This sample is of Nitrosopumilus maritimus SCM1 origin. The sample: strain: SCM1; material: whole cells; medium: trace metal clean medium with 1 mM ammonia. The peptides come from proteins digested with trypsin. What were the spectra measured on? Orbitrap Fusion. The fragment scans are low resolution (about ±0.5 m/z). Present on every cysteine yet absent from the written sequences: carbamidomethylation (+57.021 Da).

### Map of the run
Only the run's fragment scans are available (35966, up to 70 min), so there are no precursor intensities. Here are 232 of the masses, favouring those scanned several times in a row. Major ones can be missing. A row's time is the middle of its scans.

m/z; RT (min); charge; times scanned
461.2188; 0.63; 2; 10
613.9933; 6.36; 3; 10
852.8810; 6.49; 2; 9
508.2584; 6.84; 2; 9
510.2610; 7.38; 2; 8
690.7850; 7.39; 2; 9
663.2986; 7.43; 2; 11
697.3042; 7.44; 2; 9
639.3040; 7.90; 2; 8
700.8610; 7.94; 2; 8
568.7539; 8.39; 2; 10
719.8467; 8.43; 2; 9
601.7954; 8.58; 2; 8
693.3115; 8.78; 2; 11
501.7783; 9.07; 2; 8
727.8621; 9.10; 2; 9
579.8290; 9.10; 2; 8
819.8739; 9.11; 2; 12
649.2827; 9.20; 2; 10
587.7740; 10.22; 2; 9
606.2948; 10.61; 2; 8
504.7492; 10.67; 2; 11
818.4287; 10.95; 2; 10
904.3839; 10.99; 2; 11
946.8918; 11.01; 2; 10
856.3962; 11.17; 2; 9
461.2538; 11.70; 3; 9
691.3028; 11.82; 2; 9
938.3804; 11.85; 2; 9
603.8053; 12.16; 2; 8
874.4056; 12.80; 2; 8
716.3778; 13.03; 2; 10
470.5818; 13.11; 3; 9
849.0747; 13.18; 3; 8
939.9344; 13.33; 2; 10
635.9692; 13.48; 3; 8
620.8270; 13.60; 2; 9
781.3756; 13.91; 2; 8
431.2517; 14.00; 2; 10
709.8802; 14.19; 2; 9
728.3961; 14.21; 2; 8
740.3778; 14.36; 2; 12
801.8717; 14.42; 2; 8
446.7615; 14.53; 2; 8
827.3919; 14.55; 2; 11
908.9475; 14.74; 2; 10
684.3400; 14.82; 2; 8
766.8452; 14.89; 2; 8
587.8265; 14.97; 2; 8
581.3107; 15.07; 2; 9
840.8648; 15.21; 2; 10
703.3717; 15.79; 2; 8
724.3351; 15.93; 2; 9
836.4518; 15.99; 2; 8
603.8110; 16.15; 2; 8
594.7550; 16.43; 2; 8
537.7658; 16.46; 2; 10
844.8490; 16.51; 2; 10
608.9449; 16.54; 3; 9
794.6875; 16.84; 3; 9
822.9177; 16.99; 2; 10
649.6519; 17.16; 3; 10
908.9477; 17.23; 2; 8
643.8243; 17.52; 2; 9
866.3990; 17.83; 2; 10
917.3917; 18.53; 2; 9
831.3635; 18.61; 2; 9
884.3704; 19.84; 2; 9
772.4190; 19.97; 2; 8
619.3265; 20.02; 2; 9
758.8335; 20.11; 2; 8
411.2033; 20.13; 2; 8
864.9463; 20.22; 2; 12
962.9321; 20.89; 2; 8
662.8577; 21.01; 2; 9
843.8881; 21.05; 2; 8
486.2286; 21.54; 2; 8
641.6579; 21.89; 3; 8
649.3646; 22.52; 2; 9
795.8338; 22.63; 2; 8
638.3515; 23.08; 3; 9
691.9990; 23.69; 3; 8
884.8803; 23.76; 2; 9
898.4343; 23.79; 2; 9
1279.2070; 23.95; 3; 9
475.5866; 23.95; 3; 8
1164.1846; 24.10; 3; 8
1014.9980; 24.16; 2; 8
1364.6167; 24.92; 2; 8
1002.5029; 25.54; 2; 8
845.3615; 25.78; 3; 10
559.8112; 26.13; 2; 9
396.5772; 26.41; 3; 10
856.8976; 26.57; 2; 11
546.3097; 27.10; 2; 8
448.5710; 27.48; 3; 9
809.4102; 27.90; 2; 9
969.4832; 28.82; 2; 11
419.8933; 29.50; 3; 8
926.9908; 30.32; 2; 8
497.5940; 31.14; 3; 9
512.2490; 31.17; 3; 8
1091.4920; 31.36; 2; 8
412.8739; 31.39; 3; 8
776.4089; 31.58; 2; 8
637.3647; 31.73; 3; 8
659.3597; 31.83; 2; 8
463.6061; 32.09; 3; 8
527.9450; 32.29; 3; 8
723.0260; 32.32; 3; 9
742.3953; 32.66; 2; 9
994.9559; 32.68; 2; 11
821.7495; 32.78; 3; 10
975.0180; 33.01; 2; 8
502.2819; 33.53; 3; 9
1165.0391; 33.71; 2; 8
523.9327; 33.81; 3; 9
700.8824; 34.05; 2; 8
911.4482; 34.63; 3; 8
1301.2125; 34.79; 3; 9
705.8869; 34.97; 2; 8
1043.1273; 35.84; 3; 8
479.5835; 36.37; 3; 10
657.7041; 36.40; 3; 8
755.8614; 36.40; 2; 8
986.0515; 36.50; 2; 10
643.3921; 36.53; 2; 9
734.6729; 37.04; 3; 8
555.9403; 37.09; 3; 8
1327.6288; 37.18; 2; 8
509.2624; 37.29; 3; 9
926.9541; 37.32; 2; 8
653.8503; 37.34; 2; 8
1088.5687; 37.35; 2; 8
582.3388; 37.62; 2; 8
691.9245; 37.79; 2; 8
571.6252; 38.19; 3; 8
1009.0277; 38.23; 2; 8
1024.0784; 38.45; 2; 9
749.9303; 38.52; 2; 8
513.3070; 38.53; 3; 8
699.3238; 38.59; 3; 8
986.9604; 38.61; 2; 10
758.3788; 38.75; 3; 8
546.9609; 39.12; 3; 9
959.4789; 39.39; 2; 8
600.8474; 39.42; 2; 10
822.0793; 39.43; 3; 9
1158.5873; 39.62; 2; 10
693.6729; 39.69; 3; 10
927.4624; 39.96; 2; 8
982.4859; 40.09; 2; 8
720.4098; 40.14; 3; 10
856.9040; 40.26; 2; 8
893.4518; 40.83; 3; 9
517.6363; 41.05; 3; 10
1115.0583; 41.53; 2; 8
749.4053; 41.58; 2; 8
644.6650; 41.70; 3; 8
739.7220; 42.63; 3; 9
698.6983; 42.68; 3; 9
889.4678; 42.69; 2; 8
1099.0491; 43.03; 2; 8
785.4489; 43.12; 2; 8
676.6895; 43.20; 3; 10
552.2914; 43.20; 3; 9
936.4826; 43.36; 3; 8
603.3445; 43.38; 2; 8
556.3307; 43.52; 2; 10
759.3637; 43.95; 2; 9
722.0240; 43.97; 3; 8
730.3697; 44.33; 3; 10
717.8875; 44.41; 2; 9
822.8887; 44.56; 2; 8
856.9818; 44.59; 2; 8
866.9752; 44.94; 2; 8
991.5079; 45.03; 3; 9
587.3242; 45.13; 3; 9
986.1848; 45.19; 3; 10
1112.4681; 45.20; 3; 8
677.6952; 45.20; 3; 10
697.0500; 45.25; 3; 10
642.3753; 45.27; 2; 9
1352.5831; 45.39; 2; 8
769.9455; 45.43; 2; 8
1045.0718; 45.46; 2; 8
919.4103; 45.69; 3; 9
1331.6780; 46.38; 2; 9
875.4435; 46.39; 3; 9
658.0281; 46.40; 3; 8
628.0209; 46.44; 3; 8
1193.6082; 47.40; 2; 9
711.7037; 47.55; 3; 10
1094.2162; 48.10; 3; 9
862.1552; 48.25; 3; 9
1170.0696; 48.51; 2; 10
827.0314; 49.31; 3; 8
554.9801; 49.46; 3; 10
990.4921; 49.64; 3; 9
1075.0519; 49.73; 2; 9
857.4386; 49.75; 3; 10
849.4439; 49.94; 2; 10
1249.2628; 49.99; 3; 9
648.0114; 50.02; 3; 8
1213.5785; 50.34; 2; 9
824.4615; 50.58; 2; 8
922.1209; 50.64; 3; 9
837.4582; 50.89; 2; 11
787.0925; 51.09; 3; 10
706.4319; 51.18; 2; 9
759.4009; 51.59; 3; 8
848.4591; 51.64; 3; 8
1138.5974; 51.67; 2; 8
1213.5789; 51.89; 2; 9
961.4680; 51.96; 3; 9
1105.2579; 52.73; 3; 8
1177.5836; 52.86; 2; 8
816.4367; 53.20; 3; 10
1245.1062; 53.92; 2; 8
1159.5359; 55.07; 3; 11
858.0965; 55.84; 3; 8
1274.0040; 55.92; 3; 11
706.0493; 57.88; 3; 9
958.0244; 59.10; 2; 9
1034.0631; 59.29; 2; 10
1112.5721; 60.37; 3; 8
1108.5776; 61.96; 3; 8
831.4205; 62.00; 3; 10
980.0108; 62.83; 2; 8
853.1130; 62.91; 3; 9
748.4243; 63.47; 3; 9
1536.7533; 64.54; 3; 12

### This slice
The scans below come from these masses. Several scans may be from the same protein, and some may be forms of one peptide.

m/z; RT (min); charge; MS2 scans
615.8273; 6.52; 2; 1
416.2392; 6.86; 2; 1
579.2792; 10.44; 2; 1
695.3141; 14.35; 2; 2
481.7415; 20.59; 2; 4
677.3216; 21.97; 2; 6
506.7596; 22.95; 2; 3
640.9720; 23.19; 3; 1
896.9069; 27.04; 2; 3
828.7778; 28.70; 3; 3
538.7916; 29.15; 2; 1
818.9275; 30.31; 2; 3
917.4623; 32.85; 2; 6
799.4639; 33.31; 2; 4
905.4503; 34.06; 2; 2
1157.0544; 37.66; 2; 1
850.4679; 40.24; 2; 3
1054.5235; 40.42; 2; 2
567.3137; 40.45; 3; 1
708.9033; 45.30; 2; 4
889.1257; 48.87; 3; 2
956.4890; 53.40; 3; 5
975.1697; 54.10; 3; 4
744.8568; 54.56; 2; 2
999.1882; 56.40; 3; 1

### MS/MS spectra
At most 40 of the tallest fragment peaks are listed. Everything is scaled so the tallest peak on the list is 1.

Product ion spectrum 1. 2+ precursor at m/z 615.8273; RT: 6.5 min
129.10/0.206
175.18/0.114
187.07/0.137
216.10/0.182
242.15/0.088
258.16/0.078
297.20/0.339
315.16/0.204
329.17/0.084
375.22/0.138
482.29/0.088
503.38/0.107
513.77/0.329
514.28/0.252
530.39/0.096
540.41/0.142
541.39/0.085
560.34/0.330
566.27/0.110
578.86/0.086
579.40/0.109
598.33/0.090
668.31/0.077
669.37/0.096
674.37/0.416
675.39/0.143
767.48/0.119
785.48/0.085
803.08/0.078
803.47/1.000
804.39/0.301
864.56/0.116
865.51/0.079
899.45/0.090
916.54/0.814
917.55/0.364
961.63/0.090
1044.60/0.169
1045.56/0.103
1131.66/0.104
Proposed sequence: VSQLENGQTVR
P(correct): 99%
From: Copper-containing nitrite reductase (Nmar_1663, A9A1P4)
Explained peaks:
- 175.18: y1
- 187.07: b2
- 297.20: b3-18
- 315.16: b3
- 375.22: y3
- 503.38: y4
- 540.41: b5-17
- 560.34: y5
- 566.27: y10(2+)
- 674.37: y6
- 675.39: y6 13C
- 785.48: y7-18
- 803.47: y7
- 804.39: y7 13C
- 899.45: y8-17
- 916.54: y8
- 917.55: y8 13C
- 1044.60: y9
- 1045.56: y9 13C
- 1131.66: y10

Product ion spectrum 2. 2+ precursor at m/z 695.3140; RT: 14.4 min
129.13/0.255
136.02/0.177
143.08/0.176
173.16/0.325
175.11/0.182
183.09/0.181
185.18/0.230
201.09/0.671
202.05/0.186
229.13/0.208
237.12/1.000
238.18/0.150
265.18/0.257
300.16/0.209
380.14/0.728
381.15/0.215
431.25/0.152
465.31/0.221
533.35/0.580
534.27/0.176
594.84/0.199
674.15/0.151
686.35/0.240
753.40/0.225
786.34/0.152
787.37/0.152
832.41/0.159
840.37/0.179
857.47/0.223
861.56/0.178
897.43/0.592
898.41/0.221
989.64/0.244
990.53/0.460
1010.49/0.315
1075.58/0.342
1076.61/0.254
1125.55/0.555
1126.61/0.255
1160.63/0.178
Proposed sequence: TYDLGSGYPSDSK
P(correct): 99%
From: Ribonuclease HII (rnhB, A9A3M7)
Explained peaks:
- 129.13: y1-18
- 136.02: imm Y
- 237.12: a2
- 265.18: b2
- 380.14: b3
- 381.15: b3 13C
- 465.31: a4
- 533.35: y5
- 534.27: y5 13C
- 686.35: parent-18(2+)
- 753.40: y7
- 840.37: y8
- 857.47: b8
- 897.43: y9
- 898.41: y9 13C
- 1010.49: y10
- 1125.55: y11
- 1126.61: y11 13C

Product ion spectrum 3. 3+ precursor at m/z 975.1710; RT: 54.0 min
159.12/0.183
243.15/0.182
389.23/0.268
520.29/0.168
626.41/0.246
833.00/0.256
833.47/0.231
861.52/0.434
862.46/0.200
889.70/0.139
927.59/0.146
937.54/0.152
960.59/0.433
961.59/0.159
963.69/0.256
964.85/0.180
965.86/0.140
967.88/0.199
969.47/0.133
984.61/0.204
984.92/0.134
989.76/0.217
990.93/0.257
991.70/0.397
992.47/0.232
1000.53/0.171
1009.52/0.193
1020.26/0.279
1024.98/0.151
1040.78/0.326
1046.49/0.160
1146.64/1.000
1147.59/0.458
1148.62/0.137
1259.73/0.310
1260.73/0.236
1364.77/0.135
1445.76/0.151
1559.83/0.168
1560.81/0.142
Proposed sequence: AGDEANKPLLNQINWIWVNNLMNQK
P(correct): 90%
From: Uncharacterized protein (Nmar_1538, A9A4Y0)
Explained peaks:
- 159.12: imm W
- 389.23: y3
- 520.29: y4
- 626.41: b12(2+)
- 833.00: b15(2+)
- 861.52: y7
- 862.46: y7 13C
- 889.70: b16(2+)
- 960.59: y8
- 961.59: y8 13C
- 969.47: parent-18(3+)
- 1009.52: b10
- 1146.64: y9
- 1147.59: y9 13C
- 1259.73: y10
- 1260.73: y10 13C
- 1364.77: b13
- 1445.76: y11
- 1559.83: y12
- 1560.81: y12 13C

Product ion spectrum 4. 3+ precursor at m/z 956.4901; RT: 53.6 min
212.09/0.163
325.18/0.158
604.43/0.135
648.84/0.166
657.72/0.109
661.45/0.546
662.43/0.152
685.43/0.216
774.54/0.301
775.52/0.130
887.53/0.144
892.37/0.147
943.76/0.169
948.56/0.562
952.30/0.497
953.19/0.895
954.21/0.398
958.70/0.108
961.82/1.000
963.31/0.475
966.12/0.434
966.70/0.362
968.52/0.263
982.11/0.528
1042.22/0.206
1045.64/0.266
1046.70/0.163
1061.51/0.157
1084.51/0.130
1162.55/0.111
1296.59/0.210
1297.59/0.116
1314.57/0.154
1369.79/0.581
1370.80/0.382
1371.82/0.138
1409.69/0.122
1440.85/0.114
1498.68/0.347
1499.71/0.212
Proposed sequence: LEEHVESEMETIAPNLSAILGTTVGAR
P(correct): 90%
From: Pre-mRNA processing ribonucleoprotein, binding domain protein (Nmar_1391, A9A3M5)
Explained peaks:
- 604.43: y6
- 648.84: b11-18(2+)
- 657.72: b11(2+)
- 661.45: y7
- 662.43: y7 13C
- 685.43: y14(2+)
- 774.54: y8
- 775.52: y8 13C
- 887.53: y9
- 892.37: y18(2+)
- 982.11: b18-18(2+)
- 1045.64: y11
- 1046.70: y11 13C
- 1084.51: b9
- 1296.59: b11-18
- 1297.59: b11-18 13C
- 1314.57: b11
- 1369.79: y14
- 1370.80: y14 13C
- 1409.69: b12-18
- 1440.85: y15
- 1498.68: b13
- 1499.71: b13 13C

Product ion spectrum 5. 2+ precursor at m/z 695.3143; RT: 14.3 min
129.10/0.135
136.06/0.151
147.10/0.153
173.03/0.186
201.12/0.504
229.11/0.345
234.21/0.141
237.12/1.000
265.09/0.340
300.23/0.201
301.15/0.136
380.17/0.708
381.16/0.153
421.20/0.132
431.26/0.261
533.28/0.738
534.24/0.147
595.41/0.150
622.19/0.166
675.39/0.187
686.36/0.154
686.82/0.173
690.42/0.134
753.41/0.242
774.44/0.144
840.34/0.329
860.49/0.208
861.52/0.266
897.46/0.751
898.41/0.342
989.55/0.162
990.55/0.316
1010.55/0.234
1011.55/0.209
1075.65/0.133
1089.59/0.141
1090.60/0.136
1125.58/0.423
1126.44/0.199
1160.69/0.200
Same precursor as scan 2 and at about the same time. Recurring here: scan 2's b2, b3, y5, y7, y8, y9, y10 and y11.
Proposed sequence: TYDLGSGYPSDSK
P(correct): 99%
From: Ribonuclease HII (rnhB, A9A3M7)
Explained peaks:
- 129.10: y1-18
- 136.06: imm Y
- 147.10: y1
- 234.21: y2
- 237.12: a2
- 265.09: b2
- 380.17: b3
- 381.16: b3 13C
- 533.28: y5
- 534.24: y5 13C
- 686.36: parent-18(2+)
- 753.41: y7
- 840.34: y8
- 897.46: y9
- 898.41: y9 13C
- 1010.55: y10
- 1125.58: y11
- 1126.44: y11 13C

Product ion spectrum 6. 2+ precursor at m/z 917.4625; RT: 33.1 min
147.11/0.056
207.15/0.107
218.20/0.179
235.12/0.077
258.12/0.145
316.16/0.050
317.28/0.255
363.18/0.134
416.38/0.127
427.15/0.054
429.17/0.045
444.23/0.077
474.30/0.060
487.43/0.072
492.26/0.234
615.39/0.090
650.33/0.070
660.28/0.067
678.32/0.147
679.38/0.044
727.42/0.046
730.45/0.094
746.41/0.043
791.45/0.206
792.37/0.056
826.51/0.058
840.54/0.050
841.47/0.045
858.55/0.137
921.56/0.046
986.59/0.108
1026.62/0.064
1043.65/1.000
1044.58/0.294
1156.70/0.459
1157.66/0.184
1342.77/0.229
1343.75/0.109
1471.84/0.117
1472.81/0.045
Proposed sequence: SFQEWLGQQDQAVVAK
P(correct): 99%
From: Uncharacterized protein (Nmar_1538, A9A4Y0)
Explained peaks:
- 147.11: y1
- 207.15: a2
- 218.20: y2
- 235.12: b2
- 317.28: y3
- 363.18: b3
- 416.38: y4
- 474.30: b4-18
- 487.43: y5
- 492.26: b4
- 615.39: y6
- 650.33: a5
- 660.28: b5-18
- 678.32: b5
- 679.38: b5 13C
- 727.42: y13-18(2+)
- 730.45: y7
- 791.45: b6
- 792.37: b6 13C
- 840.54: y8-18
- 858.55: y8
- 986.59: y9
- 1026.62: y10-17
- 1043.65: y10
- 1044.58: y10 13C
- 1156.70: y11
- 1157.66: y11 13C
- 1342.77: y12
- 1343.75: y12 13C
- 1471.84: y13
- 1472.81: y13 13C

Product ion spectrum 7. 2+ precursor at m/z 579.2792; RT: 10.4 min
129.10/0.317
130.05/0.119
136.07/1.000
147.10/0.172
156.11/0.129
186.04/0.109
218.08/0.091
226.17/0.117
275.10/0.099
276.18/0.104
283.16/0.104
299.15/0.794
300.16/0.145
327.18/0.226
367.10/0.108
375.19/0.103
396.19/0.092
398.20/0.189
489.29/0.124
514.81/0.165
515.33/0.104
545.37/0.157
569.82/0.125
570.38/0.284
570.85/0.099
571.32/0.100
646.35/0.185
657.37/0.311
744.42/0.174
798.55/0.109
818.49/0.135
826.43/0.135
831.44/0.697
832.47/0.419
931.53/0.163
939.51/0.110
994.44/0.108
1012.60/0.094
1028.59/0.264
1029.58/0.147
Proposed sequence: YYSSPANLDK
P(correct): 99%
From: DEAD/DEAH box helicase domain protein (Nmar_0088, A9A127)
Explained peaks:
- 129.10: y1-18
- 147.10: y1
- 299.15: a2
- 327.18: b2
- 375.19: y3
- 396.19: b3-18
- 489.29: y4
- 570.38: parent-18(2+)
- 657.37: y6
- 744.42: y7
- 831.44: y8
- 832.47: y8 13C
- 994.44: y9 or b9-17

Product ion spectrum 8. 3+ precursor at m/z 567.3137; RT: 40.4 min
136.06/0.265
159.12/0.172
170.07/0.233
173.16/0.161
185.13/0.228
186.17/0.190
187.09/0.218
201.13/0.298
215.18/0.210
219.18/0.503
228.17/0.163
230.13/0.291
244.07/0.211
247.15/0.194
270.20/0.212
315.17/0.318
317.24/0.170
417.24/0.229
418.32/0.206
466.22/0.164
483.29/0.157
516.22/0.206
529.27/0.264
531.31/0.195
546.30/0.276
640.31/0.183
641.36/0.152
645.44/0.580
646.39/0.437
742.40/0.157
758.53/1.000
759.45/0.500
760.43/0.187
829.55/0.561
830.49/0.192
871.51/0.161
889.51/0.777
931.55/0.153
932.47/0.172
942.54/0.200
Proposed sequence: GGDISDVNLAIVQSIAK
P(correct): 99%
From: Pre-mRNA processing ribonucleoprotein, binding domain protein (Nmar_1391, A9A3M5)
Explained peaks:
- 201.13: y2-17
- 230.13: b3
- 418.32: y4
- 529.27: y10(2+) or y5-17
- 546.30: y5
- 645.44: y6
- 758.53: y7
- 759.45: y7 13C
- 829.55: y8
- 830.49: y8 13C
- 871.51: b9
- 942.54: b10

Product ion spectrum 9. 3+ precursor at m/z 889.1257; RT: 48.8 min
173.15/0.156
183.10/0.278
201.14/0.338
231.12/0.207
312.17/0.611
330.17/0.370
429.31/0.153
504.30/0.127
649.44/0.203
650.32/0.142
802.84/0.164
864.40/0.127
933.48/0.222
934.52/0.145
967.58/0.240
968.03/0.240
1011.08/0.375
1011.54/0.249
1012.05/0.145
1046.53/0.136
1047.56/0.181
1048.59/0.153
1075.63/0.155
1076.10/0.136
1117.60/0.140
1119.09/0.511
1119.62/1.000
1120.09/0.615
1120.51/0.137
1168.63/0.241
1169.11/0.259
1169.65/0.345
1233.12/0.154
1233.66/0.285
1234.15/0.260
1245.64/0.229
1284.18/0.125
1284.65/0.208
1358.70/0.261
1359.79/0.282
Proposed sequence: VTEVSESPDLHIIQAINSLDEIDK
P(correct): 99%
From: Pre-mRNA processing ribonucleoprotein, binding domain protein (Nmar_1391, A9A3M5)
Explained peaks:
- 173.15: a2
- 183.10: b2-18
- 201.14: b2
- 312.17: b3-18
- 330.17: b3
- 429.31: b4
- 504.30: y4
- 933.48: y8
- 934.52: y8 13C
- 967.58: y17(2+) or b18(2+)
- 1011.08: y18(2+)
- 1046.53: y9
- 1075.63: y19(2+)
- 1117.60: y10
- 1119.09: y20(2+)
- 1168.63: y21(2+)
- 1233.12: y22(2+)
- 1245.64: y11
- 1358.70: y12

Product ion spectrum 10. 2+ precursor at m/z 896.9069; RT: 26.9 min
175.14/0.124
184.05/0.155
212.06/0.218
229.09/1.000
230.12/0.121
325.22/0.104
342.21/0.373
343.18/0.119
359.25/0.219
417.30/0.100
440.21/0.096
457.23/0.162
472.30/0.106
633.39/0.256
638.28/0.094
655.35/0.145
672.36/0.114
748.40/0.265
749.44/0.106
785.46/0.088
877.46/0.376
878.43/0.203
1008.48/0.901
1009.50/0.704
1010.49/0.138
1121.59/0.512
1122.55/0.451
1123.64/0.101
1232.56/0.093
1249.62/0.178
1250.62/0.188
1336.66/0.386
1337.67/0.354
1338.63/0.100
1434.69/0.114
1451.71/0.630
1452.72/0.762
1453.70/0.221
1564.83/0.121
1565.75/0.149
Proposed sequence: NNIDSQIMEDSELER
P(correct): 99%
From: Pre-mRNA processing ribonucleoprotein, binding domain protein (Nmar_1391, A9A3M5)
Explained peaks:
- 175.14: y1
- 212.06: b2-17
- 229.09: b2
- 325.22: b3-17
- 342.21: b3
- 417.30: y3
- 440.21: b4-17
- 457.23: b4
- 633.39: y5
- 655.35: b6-17
- 672.36: b6
- 748.40: y6
- 749.44: y6 13C
- 785.46: b7
- 877.46: y7
- 878.43: y7 13C
- 1008.48: y8
- 1009.50: y8 13C
- 1121.59: y9
- 1122.55: y9 13C
- 1232.56: y10-17
- 1249.62: y10
- 1336.66: y11
- 1337.67: y11 13C
- 1434.69: y12-17
- 1451.71: y12
- 1564.83: y13

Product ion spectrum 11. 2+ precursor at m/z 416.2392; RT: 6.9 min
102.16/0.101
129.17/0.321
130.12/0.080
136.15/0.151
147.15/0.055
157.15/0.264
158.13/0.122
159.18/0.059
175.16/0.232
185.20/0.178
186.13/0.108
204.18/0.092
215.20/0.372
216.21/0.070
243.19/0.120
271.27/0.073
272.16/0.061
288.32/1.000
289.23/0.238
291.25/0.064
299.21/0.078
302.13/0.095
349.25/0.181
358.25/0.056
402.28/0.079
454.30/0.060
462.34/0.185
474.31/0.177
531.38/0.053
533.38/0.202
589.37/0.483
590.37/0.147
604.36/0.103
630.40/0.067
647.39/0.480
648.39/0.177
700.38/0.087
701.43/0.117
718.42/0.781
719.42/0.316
Proposed sequence: IANALSSR
P(correct): 99%
From: Pre-mRNA processing ribonucleoprotein, binding domain protein (Nmar_1391, A9A3M5)
Explained peaks:
- 157.15: a2 or y1-18
- 175.16: y1
- 185.20: b2
- 271.27: a3
- 299.21: b3
- 349.25: y3
- 462.34: y4
- 533.38: y5
- 630.40: y6-17
- 647.39: y6
- 648.39: y6 13C
- 700.38: y7-18
- 701.43: y7-17
- 718.42: y7
- 719.42: y7 13C

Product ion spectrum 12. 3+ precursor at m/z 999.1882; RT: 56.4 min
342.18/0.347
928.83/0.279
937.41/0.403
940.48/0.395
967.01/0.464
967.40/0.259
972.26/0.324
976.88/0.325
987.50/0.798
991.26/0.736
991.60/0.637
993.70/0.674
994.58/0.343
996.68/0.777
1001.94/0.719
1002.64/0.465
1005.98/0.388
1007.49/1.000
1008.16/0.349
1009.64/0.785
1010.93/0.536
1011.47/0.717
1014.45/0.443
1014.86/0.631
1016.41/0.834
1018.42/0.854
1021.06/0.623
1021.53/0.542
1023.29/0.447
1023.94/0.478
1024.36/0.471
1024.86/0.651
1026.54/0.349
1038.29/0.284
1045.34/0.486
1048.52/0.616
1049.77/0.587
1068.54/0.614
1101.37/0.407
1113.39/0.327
Proposed sequence: unidentified

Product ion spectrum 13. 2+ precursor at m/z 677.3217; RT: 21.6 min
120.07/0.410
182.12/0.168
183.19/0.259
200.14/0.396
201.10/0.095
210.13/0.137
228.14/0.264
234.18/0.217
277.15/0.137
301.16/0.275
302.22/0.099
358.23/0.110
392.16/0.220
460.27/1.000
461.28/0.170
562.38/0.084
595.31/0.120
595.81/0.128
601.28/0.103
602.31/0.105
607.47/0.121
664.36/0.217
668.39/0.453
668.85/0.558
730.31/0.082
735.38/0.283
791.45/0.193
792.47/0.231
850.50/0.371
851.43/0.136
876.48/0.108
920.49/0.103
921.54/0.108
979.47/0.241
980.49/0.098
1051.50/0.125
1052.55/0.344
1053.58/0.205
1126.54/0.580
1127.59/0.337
Proposed sequence: QVFEDAGFPESK
P(correct): 99%
From: Pre-mRNA processing ribonucleoprotein, binding domain protein (Nmar_1391, A9A3M5)
Explained peaks:
- 120.07: imm F
- 200.14: a2
- 210.13: b2-18
- 228.14: b2
- 234.18: y2
- 358.23: b3-17
- 460.27: y4
- 461.28: y4 13C
- 601.28: b5-18
- 602.31: b5-17
- 607.47: y5
- 664.36: y6
- 668.39: parent-18(2+)
- 730.31: b7-17
- 735.38: y7
- 850.50: y8
- 851.43: y8 13C
- 876.48: b8-18
- 979.47: y9
- 980.49: y9 13C
- 1126.54: y10
- 1127.59: y10 13C

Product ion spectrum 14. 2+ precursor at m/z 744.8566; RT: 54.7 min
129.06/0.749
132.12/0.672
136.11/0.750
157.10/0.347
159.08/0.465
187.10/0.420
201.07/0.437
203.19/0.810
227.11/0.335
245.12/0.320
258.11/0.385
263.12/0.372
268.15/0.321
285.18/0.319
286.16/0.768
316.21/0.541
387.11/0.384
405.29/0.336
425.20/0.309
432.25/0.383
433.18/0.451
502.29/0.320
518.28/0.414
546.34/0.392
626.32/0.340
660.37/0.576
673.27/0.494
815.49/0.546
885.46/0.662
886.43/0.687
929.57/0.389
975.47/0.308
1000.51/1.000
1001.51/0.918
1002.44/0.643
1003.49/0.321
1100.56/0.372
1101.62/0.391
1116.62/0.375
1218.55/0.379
Proposed sequence: QHYEDLAENLTR
P(correct): 60%
Alternatives: something else 40%
From: Hemerythrin HHE cation binding domain protein (Nmar_1610, A9A628), if the peptide is right
Explained peaks:
- 136.11: imm Y
- 157.10: y1-18
- 673.27: b5
- 1100.56: b9

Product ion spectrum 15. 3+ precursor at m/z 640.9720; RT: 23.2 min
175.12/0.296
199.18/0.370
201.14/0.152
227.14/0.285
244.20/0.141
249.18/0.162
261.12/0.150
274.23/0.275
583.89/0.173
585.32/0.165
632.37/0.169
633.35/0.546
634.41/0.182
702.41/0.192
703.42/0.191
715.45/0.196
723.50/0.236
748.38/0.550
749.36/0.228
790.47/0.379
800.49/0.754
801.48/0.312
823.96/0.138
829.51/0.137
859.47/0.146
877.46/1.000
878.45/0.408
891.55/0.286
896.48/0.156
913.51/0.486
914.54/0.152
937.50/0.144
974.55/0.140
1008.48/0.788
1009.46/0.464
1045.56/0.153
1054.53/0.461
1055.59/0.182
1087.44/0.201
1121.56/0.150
Against scan 10, the neutral mass is about 128.09 Da heavier. Recurring here: that scan's y1, y5, y6, y7, y8 and y9. Moved by the same mass: scan 10's b4 to 585.32 (b5 here), b6 to 800.49 (b7 here), b7 to 913.51 (b8 here).
Proposed sequence: KNNIDSQIMEDSELER
P(correct): 99%
From: Pre-mRNA processing ribonucleoprotein, binding domain protein (Nmar_1391, A9A3M5)
Explained peaks:
- 175.12: y1
- 585.32: b5
- 633.35: y5
- 634.41: y5 13C
- 748.38: y6
- 749.36: y6 13C
- 800.49: b7
- 801.48: b7 13C
- 859.47: y7-18
- 877.46: y7
- 878.45: y7 13C
- 913.51: b8
- 914.54: b8 13C
- 1008.48: y8
- 1009.46: y8 13C
- 1121.56: y9

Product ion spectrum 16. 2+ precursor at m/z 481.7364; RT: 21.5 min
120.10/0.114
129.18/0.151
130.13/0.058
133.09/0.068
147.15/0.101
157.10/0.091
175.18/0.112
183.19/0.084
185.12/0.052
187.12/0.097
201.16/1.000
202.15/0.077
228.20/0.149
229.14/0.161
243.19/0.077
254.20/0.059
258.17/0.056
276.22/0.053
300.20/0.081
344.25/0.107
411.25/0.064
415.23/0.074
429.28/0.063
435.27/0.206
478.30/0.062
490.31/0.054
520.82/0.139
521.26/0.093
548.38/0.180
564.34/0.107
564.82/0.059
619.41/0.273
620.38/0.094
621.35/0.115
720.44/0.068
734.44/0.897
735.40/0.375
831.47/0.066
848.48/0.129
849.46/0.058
Proposed sequence: DIDAIMER
P(correct): 99%
From: Protoheme IX farnesyltransferase (ctaB, A9A606)
Explained peaks:
- 157.10: y1-18
- 175.18: y1
- 201.16: a2
- 229.14: b2
- 344.25: b3
- 415.23: b4
- 435.27: y3
- 548.38: y4
- 619.41: y5
- 620.38: y5 13C
- 734.44: y6
- 735.40: y6 13C

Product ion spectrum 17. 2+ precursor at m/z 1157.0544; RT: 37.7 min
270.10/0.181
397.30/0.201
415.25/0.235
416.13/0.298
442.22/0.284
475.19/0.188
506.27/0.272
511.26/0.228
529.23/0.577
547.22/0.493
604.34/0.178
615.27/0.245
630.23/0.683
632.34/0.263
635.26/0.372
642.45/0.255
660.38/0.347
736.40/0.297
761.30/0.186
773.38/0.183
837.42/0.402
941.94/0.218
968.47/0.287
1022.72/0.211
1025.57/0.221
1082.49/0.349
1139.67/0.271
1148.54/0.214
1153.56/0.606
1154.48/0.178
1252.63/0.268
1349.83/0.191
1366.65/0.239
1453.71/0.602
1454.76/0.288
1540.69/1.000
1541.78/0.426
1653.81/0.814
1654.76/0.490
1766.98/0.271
Proposed sequence: ISSMGAILSSNVANMTTEETEK
P(correct): 99%
From: Transcriptional regulator, PadR-like family (Nmar_0257, A9A325)
Explained peaks:
- 270.10: b3-18
- 506.27: y4
- 529.23: b6-18
- 547.22: b6
- 632.34: a7
- 635.26: y5
- 642.45: b7-18
- 660.38: b7
- 736.40: y6
- 773.38: b8
- 837.42: y7
- 968.47: y8
- 1082.49: y9
- 1153.56: y10
- 1154.48: y10 13C
- 1252.63: y11
- 1366.65: y12
- 1453.71: y13
- 1454.76: y13 13C
- 1540.69: y14
- 1541.78: y14 13C
- 1653.81: y15
- 1654.76: y15 13C
- 1766.98: y16

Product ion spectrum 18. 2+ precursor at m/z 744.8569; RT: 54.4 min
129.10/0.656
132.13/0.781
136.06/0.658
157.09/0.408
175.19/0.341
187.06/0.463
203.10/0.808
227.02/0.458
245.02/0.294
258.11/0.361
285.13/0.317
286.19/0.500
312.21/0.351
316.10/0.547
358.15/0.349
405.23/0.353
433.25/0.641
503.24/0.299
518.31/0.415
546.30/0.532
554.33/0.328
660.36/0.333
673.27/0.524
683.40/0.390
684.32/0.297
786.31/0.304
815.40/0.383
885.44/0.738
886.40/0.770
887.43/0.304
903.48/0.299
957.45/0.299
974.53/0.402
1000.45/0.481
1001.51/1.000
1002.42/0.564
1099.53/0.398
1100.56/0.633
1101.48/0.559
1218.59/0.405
Proposed sequence: QHYEDLAENLTR
P(correct): 90%
From: Hemerythrin HHE cation binding domain protein (Nmar_1610, A9A628)
Explained peaks:
- 136.06: imm Y
- 157.09: y1-18
- 175.19: y1
- 503.24: y4
- 673.27: b5
- 786.31: b6
- 1100.56: b9
- 1101.48: b9 13C

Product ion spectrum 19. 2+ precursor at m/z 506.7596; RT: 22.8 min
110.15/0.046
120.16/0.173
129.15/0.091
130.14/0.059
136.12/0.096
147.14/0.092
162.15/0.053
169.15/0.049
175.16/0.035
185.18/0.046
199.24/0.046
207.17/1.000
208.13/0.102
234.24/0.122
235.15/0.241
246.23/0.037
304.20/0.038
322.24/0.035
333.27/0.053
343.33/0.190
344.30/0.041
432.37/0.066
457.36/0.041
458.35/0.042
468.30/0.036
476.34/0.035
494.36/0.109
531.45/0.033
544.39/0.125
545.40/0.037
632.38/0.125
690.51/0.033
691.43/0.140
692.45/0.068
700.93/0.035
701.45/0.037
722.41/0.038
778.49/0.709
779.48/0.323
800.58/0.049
Proposed sequence: SFSFSNPVK
P(correct): 99%
From: Pre-mRNA processing ribonucleoprotein, binding domain protein (Nmar_1391, A9A3M5)
Explained peaks:
- 120.16: imm F
- 129.15: y1-18
- 147.14: y1
- 207.17: a2
- 235.15: b2
- 246.23: y2
- 304.20: b3-18
- 322.24: b3
- 343.33: y3
- 457.36: y4
- 544.39: y5
- 545.40: y5 13C
- 691.43: y6
- 692.45: y6 13C
- 778.49: y7
- 779.48: y7 13C

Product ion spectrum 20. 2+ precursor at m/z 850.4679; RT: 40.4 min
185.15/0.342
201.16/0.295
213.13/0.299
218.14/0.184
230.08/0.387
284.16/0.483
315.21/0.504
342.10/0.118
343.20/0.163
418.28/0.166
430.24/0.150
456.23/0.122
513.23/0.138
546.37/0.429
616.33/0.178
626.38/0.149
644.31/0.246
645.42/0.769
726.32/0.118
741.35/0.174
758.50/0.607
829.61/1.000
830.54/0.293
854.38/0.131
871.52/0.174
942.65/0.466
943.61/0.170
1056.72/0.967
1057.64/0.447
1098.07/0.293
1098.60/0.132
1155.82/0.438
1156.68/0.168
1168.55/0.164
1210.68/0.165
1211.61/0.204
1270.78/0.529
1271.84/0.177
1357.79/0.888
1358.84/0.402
Same neutral mass as scan 8, in a different charge state and at about the same time. The peaks in common include scan 8's b3, b9, y4, y5, y6, y7 and y8.
Proposed sequence: GGDISDVNLAIVQSIAK
P(correct): 99%
From: Pre-mRNA processing ribonucleoprotein, binding domain protein (Nmar_1391, A9A3M5)
Explained peaks:
- 201.16: y2-17
- 213.13: b3-17
- 218.14: y2
- 230.08: b3
- 315.21: a4
- 343.20: b4
- 418.28: y4
- 430.24: b5
- 546.37: y5
- 616.33: a7
- 626.38: b7-18
- 644.31: b7
- 645.42: y6
- 741.35: b8-17
- 758.50: y7
- 829.61: y8
- 830.54: y8 13C
- 854.38: b9-17
- 871.52: b9
- 942.65: y9
- 943.61: y9 13C
- 1056.72: y10
- 1057.64: y10 13C
- 1155.82: y11
- 1156.68: y11 13C
- 1270.78: y12
- 1271.84: y12 13C
- 1357.79: y13
- 1358.84: y13 13C

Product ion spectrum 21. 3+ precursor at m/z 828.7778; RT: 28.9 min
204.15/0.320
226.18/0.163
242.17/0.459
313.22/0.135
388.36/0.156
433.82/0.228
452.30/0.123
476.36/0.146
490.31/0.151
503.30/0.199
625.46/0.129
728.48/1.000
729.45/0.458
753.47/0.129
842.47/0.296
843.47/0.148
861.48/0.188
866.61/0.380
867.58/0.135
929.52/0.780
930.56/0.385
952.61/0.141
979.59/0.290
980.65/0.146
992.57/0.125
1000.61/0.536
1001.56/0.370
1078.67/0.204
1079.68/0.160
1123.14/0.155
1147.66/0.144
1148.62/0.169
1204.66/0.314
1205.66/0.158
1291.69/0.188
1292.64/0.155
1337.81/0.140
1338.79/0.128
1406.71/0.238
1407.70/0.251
Proposed sequence: IQASKPQIIVDSGFASNPQDALGK
P(correct): 99%
From: Pre-mRNA processing ribonucleoprotein, binding domain protein (Nmar_1391, A9A3M5)
Explained peaks:
- 204.15: y2
- 242.17: b2
- 313.22: b3
- 388.36: y4
- 433.82: b8(2+)
- 490.31: b9(2+)
- 503.30: y5
- 625.46: b6
- 728.48: y7
- 729.45: y7 13C
- 753.47: b7 or y15(2+)
- 842.47: y8
- 843.47: y8 13C
- 866.61: b8 or y17(2+)
- 929.52: y9
- 1000.61: y10
- 1001.56: y10 13C
- 1078.67: b10
- 1079.68: b10 13C
- 1147.66: y11
- 1204.66: y12
- 1205.66: y12 13C
- 1291.69: y13
- 1292.64: y13 13C
- 1337.81: b13
- 1338.79: b13 13C
- 1406.71: y14
- 1407.70: y14 13C

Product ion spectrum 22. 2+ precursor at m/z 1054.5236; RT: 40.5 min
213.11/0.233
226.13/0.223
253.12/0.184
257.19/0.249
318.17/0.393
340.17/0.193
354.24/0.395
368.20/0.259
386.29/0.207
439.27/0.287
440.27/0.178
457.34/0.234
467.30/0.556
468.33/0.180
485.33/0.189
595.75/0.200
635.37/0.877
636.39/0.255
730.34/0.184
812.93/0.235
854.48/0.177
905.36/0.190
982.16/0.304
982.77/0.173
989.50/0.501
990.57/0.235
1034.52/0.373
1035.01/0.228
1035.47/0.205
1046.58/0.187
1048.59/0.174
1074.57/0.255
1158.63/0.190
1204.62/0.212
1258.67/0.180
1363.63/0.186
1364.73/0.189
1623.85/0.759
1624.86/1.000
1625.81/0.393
Proposed sequence: GGGITVPYWEGENIPIDYK
P(correct): 90%
From: DEAD/DEAH box helicase domain protein (Nmar_0088, A9A127)
Explained peaks:
- 257.19: a4
- 368.20: b5-18
- 386.29: b5
- 457.34: a6
- 467.30: b6-18
- 468.33: b6-18 13C
- 485.33: b6
- 635.37: y5
- 636.39: y5 13C
- 730.34: y6-18
- 1048.59: y9
- 1363.63: y11
- 1364.73: y11 13C
- 1623.85: y13

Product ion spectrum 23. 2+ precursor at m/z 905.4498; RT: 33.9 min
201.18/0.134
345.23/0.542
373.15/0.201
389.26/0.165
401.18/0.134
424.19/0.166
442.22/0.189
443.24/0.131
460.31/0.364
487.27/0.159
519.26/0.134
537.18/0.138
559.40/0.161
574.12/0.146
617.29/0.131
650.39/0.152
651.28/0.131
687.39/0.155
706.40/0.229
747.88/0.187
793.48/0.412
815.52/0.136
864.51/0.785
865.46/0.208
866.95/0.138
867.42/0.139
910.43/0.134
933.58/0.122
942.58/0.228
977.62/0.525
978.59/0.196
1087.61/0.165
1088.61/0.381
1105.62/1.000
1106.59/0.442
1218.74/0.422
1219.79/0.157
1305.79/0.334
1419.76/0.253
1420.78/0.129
Proposed sequence: DSSTNSIQIASFVDPTK
P(correct): 99%
From: CARDB domain-containing protein (Nmar_0030, A9A521)
Explained peaks:
- 345.23: y3
- 373.15: b4-18
- 442.22: y4-18
- 460.31: y4
- 487.27: b5-18
- 559.40: y5
- 687.39: b7-18
- 706.40: y6
- 793.48: y7
- 864.51: y8
- 865.46: y8 13C
- 977.62: y9
- 978.59: y9 13C
- 1087.61: y10-18 or b11-17
- 1088.61: y10-17
- 1105.62: y10
- 1106.59: y10 13C
- 1218.74: y11
- 1219.79: y11 13C
- 1305.79: y12
- 1419.76: y13
- 1420.78: y13 13C

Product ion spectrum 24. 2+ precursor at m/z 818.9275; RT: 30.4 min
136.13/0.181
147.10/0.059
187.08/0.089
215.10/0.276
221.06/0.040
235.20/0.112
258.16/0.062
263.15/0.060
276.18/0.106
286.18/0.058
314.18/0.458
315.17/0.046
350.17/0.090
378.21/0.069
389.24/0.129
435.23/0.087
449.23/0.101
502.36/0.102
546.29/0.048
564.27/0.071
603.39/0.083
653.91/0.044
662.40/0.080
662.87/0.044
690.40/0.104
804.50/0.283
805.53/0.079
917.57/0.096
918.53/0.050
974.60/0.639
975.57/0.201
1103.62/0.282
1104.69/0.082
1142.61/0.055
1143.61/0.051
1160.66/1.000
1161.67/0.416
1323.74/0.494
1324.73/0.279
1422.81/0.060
Proposed sequence: VDVYGEGLNSTLLEK
P(correct): 99%
From: Pre-mRNA processing ribonucleoprotein, binding domain protein (Nmar_1391, A9A3M5)
Explained peaks:
- 136.13: imm Y
- 147.10: y1
- 187.08: a2
- 215.10: b2
- 258.16: y2-18
- 276.18: y2
- 286.18: a3
- 314.18: b3
- 389.24: y3
- 449.23: a4
- 502.36: y4
- 603.39: y5
- 662.40: y12(2+)
- 690.40: y6
- 804.50: y7
- 917.57: y8
- 918.53: y8 13C
- 974.60: y9
- 975.57: y9 13C
- 1103.62: y10
- 1104.69: y10 13C
- 1142.61: y11-18
- 1160.66: y11
- 1161.67: y11 13C
- 1323.74: y12
- 1324.73: y12 13C
- 1422.81: y13

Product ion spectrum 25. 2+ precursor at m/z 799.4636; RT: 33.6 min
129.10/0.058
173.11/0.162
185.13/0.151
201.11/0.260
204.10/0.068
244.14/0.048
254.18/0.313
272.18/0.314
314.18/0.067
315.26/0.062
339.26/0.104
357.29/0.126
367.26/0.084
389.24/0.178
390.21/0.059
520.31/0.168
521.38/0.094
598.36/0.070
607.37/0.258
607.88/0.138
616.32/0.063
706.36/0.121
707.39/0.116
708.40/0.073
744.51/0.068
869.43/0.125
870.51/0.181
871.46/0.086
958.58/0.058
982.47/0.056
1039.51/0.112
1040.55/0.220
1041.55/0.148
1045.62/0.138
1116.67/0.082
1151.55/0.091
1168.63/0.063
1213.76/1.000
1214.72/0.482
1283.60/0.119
Proposed sequence: LASLPASTIQVLGAEK
P(correct): 99%
From: Pre-mRNA processing ribonucleoprotein, binding domain protein (Nmar_1391, A9A3M5)
Explained peaks:
- 129.10: y1-18
- 185.13: b2
- 244.14: a3
- 254.18: b3-18
- 272.18: b3
- 357.29: a4
- 367.26: b4-18
- 607.37: y12(2+)
- 616.32: y6
- 744.51: y7
- 958.58: y9
- 982.47: b10
- 1045.62: y10
- 1116.67: y11
- 1213.76: y12
- 1214.72: y12 13C

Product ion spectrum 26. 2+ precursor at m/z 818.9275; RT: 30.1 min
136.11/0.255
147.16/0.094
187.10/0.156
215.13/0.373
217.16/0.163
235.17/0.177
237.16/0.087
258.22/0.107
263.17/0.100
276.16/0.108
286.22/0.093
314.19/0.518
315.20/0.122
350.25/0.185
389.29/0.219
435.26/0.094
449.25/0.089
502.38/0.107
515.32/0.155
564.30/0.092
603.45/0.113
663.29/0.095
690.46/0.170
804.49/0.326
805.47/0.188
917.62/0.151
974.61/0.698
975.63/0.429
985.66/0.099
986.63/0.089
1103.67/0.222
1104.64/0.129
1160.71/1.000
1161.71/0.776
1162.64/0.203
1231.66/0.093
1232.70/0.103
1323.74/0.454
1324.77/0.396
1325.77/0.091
Same precursor as scan 24 and at about the same time. Recurring here: scan 24's y5, y6, y7, y8, y9, y10, y11 and y12.
Proposed sequence: VDVYGEGLNSTLLEK
P(correct): 99%
From: Pre-mRNA processing ribonucleoprotein, binding domain protein (Nmar_1391, A9A3M5)
Explained peaks:
- 136.11: imm Y
- 147.16: y1
- 187.10: a2
- 215.13: b2
- 258.22: y2-18
- 276.16: y2
- 286.22: a3
- 314.19: b3
- 389.29: y3
- 449.25: a4
- 502.38: y4
- 603.45: y5
- 663.29: b6
- 690.46: y6
- 804.49: y7
- 805.47: y7 13C
- 917.62: y8
- 974.61: y9
- 975.63: y9 13C
- 1103.67: y10
- 1104.64: y10 13C
- 1160.71: y11
- 1161.71: y11 13C
- 1231.66: b12-17
- 1323.74: y12
- 1324.77: y12 13C

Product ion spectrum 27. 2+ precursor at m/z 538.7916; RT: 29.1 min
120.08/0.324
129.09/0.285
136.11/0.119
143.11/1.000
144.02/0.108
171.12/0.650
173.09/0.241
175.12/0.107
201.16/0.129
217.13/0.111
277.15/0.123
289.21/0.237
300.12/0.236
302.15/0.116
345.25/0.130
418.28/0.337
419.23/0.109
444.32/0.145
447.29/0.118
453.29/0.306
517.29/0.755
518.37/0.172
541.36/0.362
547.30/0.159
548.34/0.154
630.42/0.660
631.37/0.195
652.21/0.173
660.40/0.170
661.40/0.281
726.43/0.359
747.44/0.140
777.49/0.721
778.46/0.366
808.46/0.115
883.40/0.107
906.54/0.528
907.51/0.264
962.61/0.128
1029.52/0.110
Proposed sequence: GIEFLVENR
P(correct): 99%
From: CARDB domain-containing protein (Nmar_0030, A9A521)
Explained peaks:
- 120.08: imm F
- 143.11: a2
- 171.12: b2
- 175.12: y1
- 289.21: y2
- 300.12: b3
- 418.28: y3
- 419.23: y3 13C
- 447.29: b4
- 517.29: y4
- 518.37: y4 13C
- 630.42: y5
- 631.37: y5 13C
- 777.49: y6
- 778.46: y6 13C
- 906.54: y7
- 907.51: y7 13C

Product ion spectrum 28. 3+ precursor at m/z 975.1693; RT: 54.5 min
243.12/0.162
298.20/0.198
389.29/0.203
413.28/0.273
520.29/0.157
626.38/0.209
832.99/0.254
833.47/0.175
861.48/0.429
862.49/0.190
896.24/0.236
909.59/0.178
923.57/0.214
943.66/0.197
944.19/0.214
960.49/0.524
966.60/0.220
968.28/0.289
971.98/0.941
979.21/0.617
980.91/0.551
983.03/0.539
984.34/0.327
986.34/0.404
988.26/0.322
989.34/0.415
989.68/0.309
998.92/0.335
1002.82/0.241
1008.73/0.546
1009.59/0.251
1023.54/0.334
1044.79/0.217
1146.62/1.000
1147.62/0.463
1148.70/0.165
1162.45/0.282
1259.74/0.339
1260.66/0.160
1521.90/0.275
Same precursor as scan 3 and at about the same time. The peaks in common include that scan's b12(2+), b15(2+), y3, y4, y7, y8, y9 and y10.
Proposed sequence: AGDEANKPLLNQINWIWVNNLMNQK
P(correct): 90%
From: Uncharacterized protein (Nmar_1538, A9A4Y0)
Explained peaks:
- 389.29: y3
- 520.29: y4
- 626.38: b12(2+)
- 832.99: b15(2+)
- 861.48: y7
- 862.49: y7 13C
- 960.49: y8
- 1146.62: y9
- 1147.62: y9 13C
- 1259.74: y10
- 1260.66: y10 13C

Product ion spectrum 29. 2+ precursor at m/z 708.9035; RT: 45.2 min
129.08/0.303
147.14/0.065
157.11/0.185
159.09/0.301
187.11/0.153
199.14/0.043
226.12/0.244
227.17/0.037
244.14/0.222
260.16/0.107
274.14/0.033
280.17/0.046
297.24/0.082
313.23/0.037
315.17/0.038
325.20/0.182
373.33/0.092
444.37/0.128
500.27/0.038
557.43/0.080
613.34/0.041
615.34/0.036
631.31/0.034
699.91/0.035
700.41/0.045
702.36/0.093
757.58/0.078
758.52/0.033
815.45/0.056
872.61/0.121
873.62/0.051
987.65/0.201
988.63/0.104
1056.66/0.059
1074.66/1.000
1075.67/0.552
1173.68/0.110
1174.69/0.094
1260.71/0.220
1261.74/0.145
Proposed sequence: GVSVSDDSLLAILK
P(correct): 99%
From: Pre-mRNA processing ribonucleoprotein, binding domain protein (Nmar_1391, A9A3M5)
Explained peaks:
- 129.08: a2
- 147.14: y1
- 157.11: b2
- 226.12: b3-18
- 244.14: b3
- 260.16: y2
- 315.17: a4
- 325.20: b4-18
- 373.33: y3
- 444.37: y4
- 557.43: y5
- 699.91: parent-18(2+)
- 757.58: y7
- 758.52: y7 13C
- 872.61: y8
- 873.62: y8 13C
- 987.65: y9
- 988.63: y9 13C
- 1056.66: y10-18
- 1074.66: y10
- 1075.67: y10 13C
- 1173.68: y11
- 1174.69: y11 13C
- 1260.71: y12
- 1261.74: y12 13C

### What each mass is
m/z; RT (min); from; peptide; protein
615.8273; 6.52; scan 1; VSQLENGQTVR; Copper-containing nitrite reductase (A9A1P4)
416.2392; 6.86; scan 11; IANALSSR; Pre-mRNA processing ribonucleoprotein, binding domain protein (A9A3M5)
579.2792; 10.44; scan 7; YYSSPANLDK; DEAD/DEAH box helicase domain protein (A9A127)
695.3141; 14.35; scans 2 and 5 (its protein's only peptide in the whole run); TYDLGSGYPSDSK; rnhB (rests on one peptide)
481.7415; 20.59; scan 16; DIDAIMER; ctaB
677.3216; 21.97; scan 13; QVFEDAGFPESK; Pre-mRNA processing ribonucleoprotein, binding domain protein (A9A3M5)
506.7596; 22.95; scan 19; SFSFSNPVK; Pre-mRNA processing ribonucleoprotein, binding domain protein (A9A3M5)
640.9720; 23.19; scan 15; KNNIDSQIMEDSELER; Pre-mRNA processing ribonucleoprotein, binding domain protein (A9A3M5)
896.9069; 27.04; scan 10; NNIDSQIMEDSELER; Pre-mRNA processing ribonucleoprotein, binding domain protein (A9A3M5)
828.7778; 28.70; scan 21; IQASKPQIIVDSGFASNPQDALGK; Pre-mRNA processing ribonucleoprotein, binding domain protein (A9A3M5)
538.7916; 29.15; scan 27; GIEFLVENR; CARDB domain-containing protein (A9A521)
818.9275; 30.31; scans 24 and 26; VDVYGEGLNSTLLEK; Pre-mRNA processing ribonucleoprotein, binding domain protein (A9A3M5)
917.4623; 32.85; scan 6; SFQEWLGQQDQAVVAK; Uncharacterized protein (A9A4Y0)
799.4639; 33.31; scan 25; LASLPASTIQVLGAEK; Pre-mRNA processing ribonucleoprotein, binding domain protein (A9A3M5)
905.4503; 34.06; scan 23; DSSTNSIQIASFVDPTK; CARDB domain-containing protein (A9A521)
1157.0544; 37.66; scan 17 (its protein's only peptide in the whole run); ISSMGAILSSNVANMTTEETEK; Transcriptional regulator, PadR-like family (A9A325) (rests on one peptide)
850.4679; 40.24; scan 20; GGDISDVNLAIVQSIAK; Pre-mRNA processing ribonucleoprotein, binding domain protein (A9A3M5)
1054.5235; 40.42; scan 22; GGGITVPYWEGENIPIDYK; DEAD/DEAH box helicase domain protein (A9A127)
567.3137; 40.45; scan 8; GGDISDVNLAIVQSIAK; Pre-mRNA processing ribonucleoprotein, binding domain protein (A9A3M5)
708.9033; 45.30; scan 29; GVSVSDDSLLAILK; Pre-mRNA processing ribonucleoprotein, binding domain protein (A9A3M5)
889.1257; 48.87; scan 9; VTEVSESPDLHIIQAINSLDEIDK; Pre-mRNA processing ribonucleoprotein, binding domain protein (A9A3M5)
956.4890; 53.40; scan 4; LEEHVESEMETIAPNLSAILGTTVGAR; Pre-mRNA processing ribonucleoprotein, binding domain protein (A9A3M5)
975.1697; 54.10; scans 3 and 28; AGDEANKPLLNQINWIWVNNLMNQK; Uncharacterized protein (A9A4Y0)
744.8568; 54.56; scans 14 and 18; QHYEDLAENLTR; Hemerythrin HHE cation binding domain protein (A9A628)
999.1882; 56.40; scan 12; unknown; -

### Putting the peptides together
- Scans 3, 6 and 28: 2 peptides of Uncharacterized protein (Nmar_1538, A9A4Y0). These scans cover residues 4-19 and 22-46 of its 70 residues.
- Scans 4, 8, 9, 10, 11, 13, 15, 19, 20, 21, 24, 25, 26 and 29: 12 peptides of Pre-mRNA processing ribonucleoprotein, binding domain protein (Nmar_1391, A9A3M5). These scans cover residues 22-30, 55-108, 121-152, 189-200, 213-229, 241-267, 278-293 and 342-356 of its 470 residues.
- Scans 7 and 22: 2 peptides of DEAD/DEAH box helicase domain protein (Nmar_0088, A9A127). These scans cover residues 527-545 and 761-770 of its 913 residues.
- Scans 23 and 27: 2 peptides of CARDB domain-containing protein (Nmar_0030, A9A521). These scans cover residues 144-160 and 321-329 of its 334 residues.